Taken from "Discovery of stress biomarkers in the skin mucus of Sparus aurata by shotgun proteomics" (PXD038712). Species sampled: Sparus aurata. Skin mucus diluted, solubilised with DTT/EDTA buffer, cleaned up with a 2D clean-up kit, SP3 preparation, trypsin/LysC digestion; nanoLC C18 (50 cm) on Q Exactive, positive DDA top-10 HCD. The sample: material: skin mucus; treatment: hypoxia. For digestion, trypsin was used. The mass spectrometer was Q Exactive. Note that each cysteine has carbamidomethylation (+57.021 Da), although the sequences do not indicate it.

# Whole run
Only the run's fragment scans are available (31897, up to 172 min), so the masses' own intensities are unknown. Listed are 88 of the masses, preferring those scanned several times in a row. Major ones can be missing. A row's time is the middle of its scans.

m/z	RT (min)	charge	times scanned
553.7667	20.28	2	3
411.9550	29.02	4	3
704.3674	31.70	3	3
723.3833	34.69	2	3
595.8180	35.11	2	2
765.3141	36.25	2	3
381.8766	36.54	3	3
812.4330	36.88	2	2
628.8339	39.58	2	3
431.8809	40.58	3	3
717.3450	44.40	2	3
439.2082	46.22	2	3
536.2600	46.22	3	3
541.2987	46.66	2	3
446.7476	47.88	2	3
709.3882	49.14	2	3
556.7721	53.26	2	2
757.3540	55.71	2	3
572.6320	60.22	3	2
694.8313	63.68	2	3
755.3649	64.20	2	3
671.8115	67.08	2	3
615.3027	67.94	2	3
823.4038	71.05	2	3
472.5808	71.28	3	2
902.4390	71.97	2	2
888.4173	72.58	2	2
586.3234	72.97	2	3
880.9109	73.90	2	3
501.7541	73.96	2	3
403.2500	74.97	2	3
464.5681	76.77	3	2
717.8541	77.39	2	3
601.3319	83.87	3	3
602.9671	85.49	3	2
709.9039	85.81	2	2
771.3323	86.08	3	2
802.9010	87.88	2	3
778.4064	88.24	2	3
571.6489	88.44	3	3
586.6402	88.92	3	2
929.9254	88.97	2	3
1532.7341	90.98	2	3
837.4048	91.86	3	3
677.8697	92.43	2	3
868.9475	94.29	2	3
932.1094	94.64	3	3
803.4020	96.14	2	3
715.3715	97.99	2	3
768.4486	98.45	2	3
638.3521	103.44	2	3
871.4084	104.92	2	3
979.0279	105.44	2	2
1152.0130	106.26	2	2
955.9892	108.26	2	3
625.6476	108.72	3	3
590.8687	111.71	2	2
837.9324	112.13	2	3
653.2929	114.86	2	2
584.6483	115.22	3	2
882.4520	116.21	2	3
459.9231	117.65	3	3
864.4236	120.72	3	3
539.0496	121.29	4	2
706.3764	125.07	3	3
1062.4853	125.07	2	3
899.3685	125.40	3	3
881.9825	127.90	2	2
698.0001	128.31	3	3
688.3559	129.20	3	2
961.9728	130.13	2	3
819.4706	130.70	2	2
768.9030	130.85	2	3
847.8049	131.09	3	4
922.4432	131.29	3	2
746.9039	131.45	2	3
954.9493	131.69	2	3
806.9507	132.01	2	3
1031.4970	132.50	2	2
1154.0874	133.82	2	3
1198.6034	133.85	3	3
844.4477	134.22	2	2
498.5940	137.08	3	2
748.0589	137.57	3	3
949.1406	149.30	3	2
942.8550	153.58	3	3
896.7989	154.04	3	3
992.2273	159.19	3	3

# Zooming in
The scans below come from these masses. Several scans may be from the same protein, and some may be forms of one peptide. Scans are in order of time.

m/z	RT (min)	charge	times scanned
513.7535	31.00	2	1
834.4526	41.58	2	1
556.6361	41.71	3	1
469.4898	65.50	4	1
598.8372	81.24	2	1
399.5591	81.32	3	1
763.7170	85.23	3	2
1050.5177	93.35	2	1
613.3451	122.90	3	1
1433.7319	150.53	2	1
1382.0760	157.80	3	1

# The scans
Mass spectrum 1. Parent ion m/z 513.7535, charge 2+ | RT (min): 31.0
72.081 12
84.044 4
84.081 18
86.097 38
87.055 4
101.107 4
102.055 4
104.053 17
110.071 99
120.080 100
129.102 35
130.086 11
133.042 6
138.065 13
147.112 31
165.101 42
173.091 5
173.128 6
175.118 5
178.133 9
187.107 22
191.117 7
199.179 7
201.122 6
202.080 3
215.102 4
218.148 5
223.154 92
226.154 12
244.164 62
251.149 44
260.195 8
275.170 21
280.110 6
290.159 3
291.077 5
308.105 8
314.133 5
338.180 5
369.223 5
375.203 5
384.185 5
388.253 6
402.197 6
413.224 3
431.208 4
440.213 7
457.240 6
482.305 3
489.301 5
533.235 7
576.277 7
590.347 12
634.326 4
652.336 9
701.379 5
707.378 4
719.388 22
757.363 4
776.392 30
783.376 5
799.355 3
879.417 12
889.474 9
Matched peaks: 147.112 is y1, 218.148 is y2, 275.170 is y3, 388.253 is y4, 489.301 is y5, 590.347 is y6, 719.388 is y7, 879.417 is y8, 440.213 is y8++, 308.105 is b2, 129.102 is y1-H2O, 130.086 is y1-NH3, 201.122 is y2-NH3, 701.379 is y7-H2O, 431.208 is y8-H2O++, 280.110 is a2, 84.044 is Imm-E-H2O, 84.081 is Imm-K-NH3, 86.097 is Imm-L/I, 101.107 is Imm-K, 102.055 is Imm-E, 120.080 is Imm-F, 133.042 is Imm-C(cam)
Likeliest peptide: FCETTIGAK (probable, 90%)
Source protein: Glycerol-3-phosphate dehydrogenase [NAD(+)] (LOC115577296, A0A671WUQ5)
Likely interfering peptide: HISISNMPK (2+, m/z 513.77): 244.164 is y2, 251.149 is b2, 338.180 is b3, 375.203 is y3, 576.277 is y5, 652.336 is b6, 776.392 is y7, 783.376 is b7, 889.474 is y8

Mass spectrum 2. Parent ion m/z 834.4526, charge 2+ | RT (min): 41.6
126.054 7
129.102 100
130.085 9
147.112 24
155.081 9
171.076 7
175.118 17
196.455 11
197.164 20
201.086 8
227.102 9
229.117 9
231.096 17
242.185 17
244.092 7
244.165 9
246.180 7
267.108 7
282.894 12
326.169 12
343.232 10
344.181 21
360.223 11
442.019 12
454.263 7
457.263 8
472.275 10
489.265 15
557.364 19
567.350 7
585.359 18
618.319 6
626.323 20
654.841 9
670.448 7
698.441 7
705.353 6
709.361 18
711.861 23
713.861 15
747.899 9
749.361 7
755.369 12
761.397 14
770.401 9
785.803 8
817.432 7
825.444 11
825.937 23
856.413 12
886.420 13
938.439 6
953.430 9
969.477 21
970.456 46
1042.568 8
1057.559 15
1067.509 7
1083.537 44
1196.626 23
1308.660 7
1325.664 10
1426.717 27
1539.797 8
Matched peaks: 147.112 is y1, 246.180 is y2, 360.223 is y3, 489.265 is y4, 626.323 is y5, 755.369 is y6, 856.413 is y7, 970.456 is y8, 1083.537 is y9, 1196.626 is y10, 1325.664 is y11, 1426.717 is y12, 713.861 is y12++, 1539.797 is y13, 770.401 is y13++, 242.185 is b2, 343.232 is b3, 472.275 is b4, 585.359 is b5, 698.441 is b6, 1042.568 is b9, 654.841 is b11++, 711.861 is b12++, 761.397 is b13++, 129.102 is y1-H2O, 130.085 is y1-NH3, 953.430 is y8-NH3, 705.353 is y12-NH3++, 454.263 is b4-H2O, 567.350 is b5-H2O, 557.364 is a5, 670.448 is a6, 825.444 is prec-H2O++, 825.937 is prec-NH3++, 231.096 is internal-TE, 244.092 is internal-EN, 267.108 is internal-EH, 326.169 is internal-LTE-H2O, 344.181 is internal-LTE, 457.263 is internal-LTEI
Likeliest peptide: KLTEIINTEHENVK (secure, 99%)
Source protein: Glycerol-3-phosphate dehydrogenase [NAD(+)] (LOC115577296, A0A671WUQ5)

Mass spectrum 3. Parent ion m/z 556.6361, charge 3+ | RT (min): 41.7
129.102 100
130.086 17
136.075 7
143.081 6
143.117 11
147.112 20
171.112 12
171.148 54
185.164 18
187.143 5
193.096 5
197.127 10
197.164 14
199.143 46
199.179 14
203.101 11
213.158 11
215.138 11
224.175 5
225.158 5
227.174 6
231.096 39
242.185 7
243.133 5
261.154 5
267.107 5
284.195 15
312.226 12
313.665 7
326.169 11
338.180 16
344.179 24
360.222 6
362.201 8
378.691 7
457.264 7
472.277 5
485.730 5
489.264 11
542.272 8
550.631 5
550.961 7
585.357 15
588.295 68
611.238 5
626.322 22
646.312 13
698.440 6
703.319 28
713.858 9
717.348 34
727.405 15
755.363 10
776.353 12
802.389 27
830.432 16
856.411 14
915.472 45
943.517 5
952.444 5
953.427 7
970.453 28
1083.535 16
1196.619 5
Same neutral mass as scan 2, in a different charge state and at about the same time. Recurring here: scan 2's y4, y5, y6, y7, y8, y9, y10 and y12++.
Matched peaks: 147.112 is y1, 360.222 is y3, 489.264 is y4, 626.322 is y5, 313.665 is y5++, 755.363 is y6, 856.411 is y7, 970.453 is y8, 485.730 is y8++, 1083.535 is y9, 542.272 is y9++, 1196.619 is y10, 713.858 is y12++, 242.185 is b2, 472.277 is b4, 585.357 is b5, 698.440 is b6, 457.264 is b8++, 129.102 is y1-H2O, 130.086 is y1-NH3, 952.444 is y8-H2O, 953.427 is y8-NH3, 224.175 is b2-H2O, 225.158 is b2-NH3, 550.631 is prec-H2O+++, 550.961 is prec-NH3+++, 326.169 is internal-LTE-H2O, 344.179 is internal-LTE
Likeliest peptide: KLTEIINTEHENVK (secure, 99%)
Source protein: Glycerol-3-phosphate dehydrogenase [NAD(+)] (LOC115577296, A0A671WUQ5)

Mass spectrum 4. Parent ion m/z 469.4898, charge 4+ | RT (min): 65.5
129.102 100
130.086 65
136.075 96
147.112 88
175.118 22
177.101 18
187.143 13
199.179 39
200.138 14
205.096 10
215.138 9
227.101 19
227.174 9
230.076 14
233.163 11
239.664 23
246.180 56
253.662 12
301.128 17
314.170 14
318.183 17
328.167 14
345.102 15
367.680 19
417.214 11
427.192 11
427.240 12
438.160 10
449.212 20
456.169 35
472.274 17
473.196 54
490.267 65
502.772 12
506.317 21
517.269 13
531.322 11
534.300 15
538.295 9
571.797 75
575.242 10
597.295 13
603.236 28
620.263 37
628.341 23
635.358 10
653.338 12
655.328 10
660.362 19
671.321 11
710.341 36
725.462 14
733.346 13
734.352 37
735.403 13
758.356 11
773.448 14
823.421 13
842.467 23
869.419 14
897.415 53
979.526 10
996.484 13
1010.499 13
Matched peaks: 147.112 is y1, 246.180 is y2, 472.274 is y4, 842.467 is y7, 979.526 is y8, 490.267 is y8++, 571.797 is y9++, 628.341 is y10++, 473.196 is b4, 620.263 is b5, 733.346 is b6, 129.102 is y1-H2O, 130.086 is y1-NH3, 227.101 is b2-NH3, 456.169 is b4-NH3, 603.236 is b5-NH3, 230.076 is internal-DN, 301.128 is internal-YH, 345.102 is internal-DND, 136.075 is Imm-Y
Likeliest peptide: KDNDFIYHDRVPEVK (secure, 99%)
Source protein: Programmed cell death 6-interacting protein (pdcd6ip, A0A671U1Q6)

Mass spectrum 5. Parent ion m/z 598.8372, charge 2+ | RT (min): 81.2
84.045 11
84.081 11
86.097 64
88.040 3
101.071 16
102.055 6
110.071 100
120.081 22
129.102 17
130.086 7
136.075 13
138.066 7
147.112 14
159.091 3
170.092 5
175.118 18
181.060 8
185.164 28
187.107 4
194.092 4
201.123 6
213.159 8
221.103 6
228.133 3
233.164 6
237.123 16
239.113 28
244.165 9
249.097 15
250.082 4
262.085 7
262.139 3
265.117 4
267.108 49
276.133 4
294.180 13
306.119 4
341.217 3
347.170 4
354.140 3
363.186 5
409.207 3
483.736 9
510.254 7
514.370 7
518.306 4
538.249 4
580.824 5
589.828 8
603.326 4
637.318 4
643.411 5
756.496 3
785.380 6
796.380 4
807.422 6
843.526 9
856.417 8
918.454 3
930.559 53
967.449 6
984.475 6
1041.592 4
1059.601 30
Matched peaks: 175.118 is y1, 514.370 is y4, 643.411 is y5, 756.496 is y6, 843.526 is y7, 930.559 is y8, 1059.601 is y9, 267.108 is b2, 354.140 is b3, 796.380 is b7, 1041.592 is y9-H2O, 249.097 is b2-H2O, 239.113 is a2, 589.828 is prec-H2O++, 201.123 is internal-SL, 84.045 is Imm-E-H2O, 86.097 is Imm-L/I, 102.055 is Imm-E, 110.071 is Imm-H
Likeliest peptide: HESSLEILLR (secure, 99%)
Source protein: Programmed cell death 6-interacting protein (pdcd6ip, A0A671U1Q6)
Likely interfering peptide: NM[Oxidation]QGLVEDFK (2+, m/z 598.79): 147.112 is y1, 262.085 is b2, 294.180 is y2, 409.207 is y3, 538.249 is y4, 637.318 is y5, 807.422 is y7

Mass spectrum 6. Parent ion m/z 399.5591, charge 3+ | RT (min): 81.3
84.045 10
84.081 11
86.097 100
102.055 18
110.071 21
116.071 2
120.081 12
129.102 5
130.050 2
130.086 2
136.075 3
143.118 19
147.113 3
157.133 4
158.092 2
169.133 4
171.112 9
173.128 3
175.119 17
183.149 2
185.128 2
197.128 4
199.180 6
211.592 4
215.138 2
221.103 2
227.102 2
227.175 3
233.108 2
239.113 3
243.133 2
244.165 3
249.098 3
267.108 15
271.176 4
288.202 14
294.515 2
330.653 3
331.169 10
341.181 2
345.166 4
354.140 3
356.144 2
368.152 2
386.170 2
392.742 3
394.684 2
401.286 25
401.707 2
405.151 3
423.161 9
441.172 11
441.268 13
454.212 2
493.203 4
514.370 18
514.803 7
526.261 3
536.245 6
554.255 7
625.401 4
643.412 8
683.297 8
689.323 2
The same neutral mass as scan 5, in a different charge state and at about the same time. Shared peaks include scan 5's b2, b3, y1, y4 and y5.
Matched peaks: 175.119 is y1, 288.202 is y2, 401.286 is y3, 514.370 is y4, 643.412 is y5, 267.108 is b2, 354.140 is b3, 441.172 is b4, 554.255 is b5, 683.297 is b6, 158.092 is y1-NH3, 271.176 is y2-NH3, 625.401 is y5-H2O, 249.098 is b2-H2O, 423.161 is b4-H2O, 536.245 is b5-H2O, 239.113 is a2, 526.261 is a5, 199.180 is internal-IL-CO, 215.138 is internal-LE-CO, 227.175 is internal-IL, 243.133 is internal-LE, 84.045 is Imm-E-H2O, 86.097 is Imm-L/I, 102.055 is Imm-E, 110.071 is Imm-H
Likeliest peptide: HESSLEILLR (secure, 99%)
Source protein: Programmed cell death 6-interacting protein (pdcd6ip, A0A671U1Q6)

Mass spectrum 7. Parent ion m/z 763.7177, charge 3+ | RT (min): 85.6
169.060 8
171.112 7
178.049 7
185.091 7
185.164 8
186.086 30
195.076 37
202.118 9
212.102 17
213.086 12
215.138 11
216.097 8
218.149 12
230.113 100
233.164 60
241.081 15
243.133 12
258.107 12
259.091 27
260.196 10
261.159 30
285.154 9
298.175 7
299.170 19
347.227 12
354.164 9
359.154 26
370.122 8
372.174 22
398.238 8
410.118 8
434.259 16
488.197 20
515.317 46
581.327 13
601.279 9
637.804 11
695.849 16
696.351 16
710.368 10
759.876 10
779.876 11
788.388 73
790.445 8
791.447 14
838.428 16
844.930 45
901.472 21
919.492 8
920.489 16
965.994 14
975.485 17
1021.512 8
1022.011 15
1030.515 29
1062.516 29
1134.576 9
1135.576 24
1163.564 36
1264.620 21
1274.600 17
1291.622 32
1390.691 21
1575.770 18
Matched peaks: 260.196 is y2, 347.227 is y3, 434.259 is y4, 581.327 is y5, 710.368 is y6, 838.428 is y7, 975.485 is y8, 1062.516 is y9, 1163.564 is y10, 1291.622 is y11, 1390.691 is y12, 695.849 is y12++, 759.876 is y13++, 1575.770 is y14, 788.388 is y14++, 844.930 is y15++, 901.472 is y16++, 965.994 is y17++, 1030.515 is y18++, 230.113 is b2, 359.154 is b3, 488.197 is b4, 601.279 is b5, 1274.600 is y11-NH3, 637.804 is y11-NH3++, 779.876 is y14-NH3++, 1021.512 is y18-H2O++, 212.102 is b2-H2O, 213.086 is b2-NH3, 696.351 is b6-H2O, 202.118 is a2, 171.112 is internal-LG, 186.086 is internal-GQ, 215.138 is internal-EL-CO, 241.081 is internal-EE-H2O, 243.133 is internal-EL, 258.107 is internal-QE, 259.091 is internal-EE, 285.154 is internal-GQV, 299.170 is internal-LGQ, 354.164 is internal-EEL-H2O, 372.174 is internal-EEL, 398.238 is internal-LGQV, 1022.011 is y18-H2O++ 13C
Likeliest peptide: TQEELLGQVQTSHQEFSSLK (secure, 99%)
Source protein: Programmed cell death 6-interacting protein (pdcd6ip, A0A671U1Q6)

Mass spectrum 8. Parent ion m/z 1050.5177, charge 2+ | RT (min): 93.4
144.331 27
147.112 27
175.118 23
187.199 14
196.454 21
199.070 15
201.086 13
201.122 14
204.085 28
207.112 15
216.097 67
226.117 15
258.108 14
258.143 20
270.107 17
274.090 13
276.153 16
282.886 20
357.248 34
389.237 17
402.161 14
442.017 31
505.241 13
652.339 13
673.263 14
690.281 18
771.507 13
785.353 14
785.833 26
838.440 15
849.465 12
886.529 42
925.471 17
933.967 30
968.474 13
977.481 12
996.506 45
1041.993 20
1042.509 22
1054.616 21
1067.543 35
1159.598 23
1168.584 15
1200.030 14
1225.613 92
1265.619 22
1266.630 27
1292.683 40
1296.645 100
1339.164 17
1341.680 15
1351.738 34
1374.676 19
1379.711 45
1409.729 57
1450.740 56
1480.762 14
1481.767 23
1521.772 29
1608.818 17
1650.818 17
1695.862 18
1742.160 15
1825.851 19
Matched peaks: 175.118 is y1, 652.339 is y5, 838.440 is y7, 925.471 is y8, 996.506 is y9, 1067.543 is y10, 1168.584 is y11, 1225.613 is y12, 1296.645 is y13, 1409.729 is y14, 1480.762 is y15, 1608.818 is y16, 1695.862 is y17, 690.281 is b7, 673.263 is b7-NH3, 785.353 is b8-H2O, 1481.767 is y15 13C
Likeliest peptide: GNMTSQAIAGTAASSVTTQFR isolated at M+1 (probable, 90%)

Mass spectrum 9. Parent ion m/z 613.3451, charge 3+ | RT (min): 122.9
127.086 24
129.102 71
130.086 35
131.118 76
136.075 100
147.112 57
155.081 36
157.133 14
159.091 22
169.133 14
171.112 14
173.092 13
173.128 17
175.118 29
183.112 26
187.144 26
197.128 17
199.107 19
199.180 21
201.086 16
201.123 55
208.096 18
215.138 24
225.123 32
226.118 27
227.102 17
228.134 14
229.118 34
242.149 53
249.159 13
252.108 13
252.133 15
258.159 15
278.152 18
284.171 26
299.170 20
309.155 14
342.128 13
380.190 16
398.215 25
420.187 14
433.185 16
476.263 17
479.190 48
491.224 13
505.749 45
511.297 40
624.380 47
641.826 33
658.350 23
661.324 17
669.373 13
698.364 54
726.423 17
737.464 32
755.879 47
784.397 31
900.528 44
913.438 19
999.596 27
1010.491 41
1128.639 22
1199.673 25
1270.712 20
Matched peaks: 147.112 is y1, 284.171 is y2, 398.215 is y3, 511.297 is y4, 624.380 is y5, 737.464 is y6, 900.528 is y7, 999.596 is y8, 1128.639 is y9, 1199.673 is y10, 1270.712 is y11, 242.149 is b2, 299.170 is b3, 129.102 is y1-H2O, 130.086 is y1-NH3, 225.123 is b2-NH3, 226.118 is internal-GPA, 136.075 is Imm-Y
Likeliest peptide: LQGPATAAEVYLILNHK (secure, 99%)
Source protein: a variant or close relative of Glycerol-3-phosphate dehydrogenase [NAD(+)] (LOC115577296, A0A671WUQ5)

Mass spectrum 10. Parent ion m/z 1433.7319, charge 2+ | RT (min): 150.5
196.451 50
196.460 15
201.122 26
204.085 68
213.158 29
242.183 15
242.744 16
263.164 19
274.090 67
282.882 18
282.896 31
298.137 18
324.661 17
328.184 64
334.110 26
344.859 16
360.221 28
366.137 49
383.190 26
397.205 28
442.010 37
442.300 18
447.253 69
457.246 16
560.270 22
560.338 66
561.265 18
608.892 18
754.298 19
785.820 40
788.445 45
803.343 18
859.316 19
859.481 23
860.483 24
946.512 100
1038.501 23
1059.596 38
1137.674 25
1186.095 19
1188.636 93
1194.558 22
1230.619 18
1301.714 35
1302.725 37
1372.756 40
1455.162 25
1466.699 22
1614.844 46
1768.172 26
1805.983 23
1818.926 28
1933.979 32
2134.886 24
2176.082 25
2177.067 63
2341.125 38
Matched peaks: 360.221 is y3, 447.253 is y4, 560.338 is y5, 788.445 is y7, 859.481 is y8, 946.512 is y9, 1059.596 is y10, 1188.636 is y11, 1301.714 is y12, 1372.756 is y13, 1614.844 is y15, 2176.082 is y21, 213.158 is b2, 328.184 is b3, 860.483 is y8 13C, 1302.725 is y12 13C, 2177.067 is y21 13C
Likeliest peptide: LVDISYGGENGFNQAIELSAEVLSNVK (secure, 99%)
Source protein: Eukaryotic peptide chain release factor subunit 1 (ETF1, A0A671U9C0)

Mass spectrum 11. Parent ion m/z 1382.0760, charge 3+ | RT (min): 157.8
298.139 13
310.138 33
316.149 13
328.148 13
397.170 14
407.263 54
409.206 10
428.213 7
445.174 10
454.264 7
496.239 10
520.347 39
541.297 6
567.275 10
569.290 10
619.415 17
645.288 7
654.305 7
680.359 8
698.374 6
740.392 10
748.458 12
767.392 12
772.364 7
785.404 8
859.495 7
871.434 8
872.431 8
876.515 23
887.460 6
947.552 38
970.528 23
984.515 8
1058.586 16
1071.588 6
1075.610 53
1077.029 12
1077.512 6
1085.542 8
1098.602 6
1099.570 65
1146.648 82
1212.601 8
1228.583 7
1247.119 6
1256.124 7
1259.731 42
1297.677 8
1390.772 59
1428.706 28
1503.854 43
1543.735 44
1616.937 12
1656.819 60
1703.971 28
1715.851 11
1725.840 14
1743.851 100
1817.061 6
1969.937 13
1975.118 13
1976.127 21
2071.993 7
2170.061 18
Matched peaks: 407.263 is y3, 520.347 is y4, 619.415 is y5, 748.458 is y6, 876.515 is y7, 947.552 is y8, 1075.610 is y9, 1146.648 is y10, 1259.731 is y11, 1390.772 is y12, 1503.854 is y13, 1616.937 is y14, 1703.971 is y15, 1817.061 is y16, 1975.118 is y18, 316.149 is b3, 970.528 is b9, 1099.570 is b10, 1297.677 is b12, 1428.706 is b13, 1543.735 is b14, 1656.819 is b15, 1743.851 is b16, 872.431 is b16++, 1969.937 is b18, 2170.061 is b20, 1085.542 is b20++, 859.495 is y7-NH3, 1058.586 is y9-NH3, 298.139 is b3-H2O, 569.290 is b6-H2O, 1725.840 is b16-H2O, 1077.029 is b20-NH3++, 1212.601 is b23-NH3++, 1256.124 is b24-NH3++, 1715.851 is a16, 310.138 is internal-EPT-H2O, 328.148 is internal-EPT, 428.213 is internal-AQEV, 445.174 is internal-PTMD, 645.288 is internal-PTMDIS, 1976.127 is y18 13C
Likeliest peptide: DTVLSALNREPTMDISPETVGTLSLIMLAQAQEVIFLK (probable, 90%)
Source protein: Programmed cell death 6-interacting protein (pdcd6ip, A0A671U1Q6)

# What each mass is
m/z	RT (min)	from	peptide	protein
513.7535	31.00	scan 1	FCETTIGAK	Glycerol-3-phosphate dehydrogenase [NAD(+)] (A0A671WUQ5)
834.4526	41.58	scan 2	KLTEIINTEHENVK	Glycerol-3-phosphate dehydrogenase [NAD(+)] (A0A671WUQ5)
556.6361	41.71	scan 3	KLTEIINTEHENVK	Glycerol-3-phosphate dehydrogenase [NAD(+)] (A0A671WUQ5)
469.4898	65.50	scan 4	KDNDFIYHDRVPEVK	pdcd6ip
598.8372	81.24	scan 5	HESSLEILLR	pdcd6ip
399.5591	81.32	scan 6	HESSLEILLR	pdcd6ip
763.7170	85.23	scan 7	TQEELLGQVQTSHQEFSSLK	pdcd6ip
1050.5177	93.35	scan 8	GNMTSQAIAGTAASSVTTQFR isolated at M+1	-
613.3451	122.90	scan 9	LQGPATAAEVYLILNHK	a variant or close relative of Glycerol-3-phosphate dehydrogenase [NAD(+)] (A0A671WUQ5)
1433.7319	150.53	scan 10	LVDISYGGENGFNQAIELSAEVLSNVK	ETF1
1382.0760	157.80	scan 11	DTVLSALNREPTMDISPETVGTLSLIMLAQAQEVIFLK	pdcd6ip

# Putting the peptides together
- Scans 1, 2, 3 and 9: 3 peptides of Glycerol-3-phosphate dehydrogenase [NAD(+)] (LOC115577296, A0A671WUQ5) or of its close relatives.
- Scans 4, 5, 6, 7 and 11: 4 peptides of Programmed cell death 6-interacting protein (pdcd6ip, A0A671U1Q6). These scans cover residues 60-69, 164-201, 312-326 and 620-639 of its 935 residues.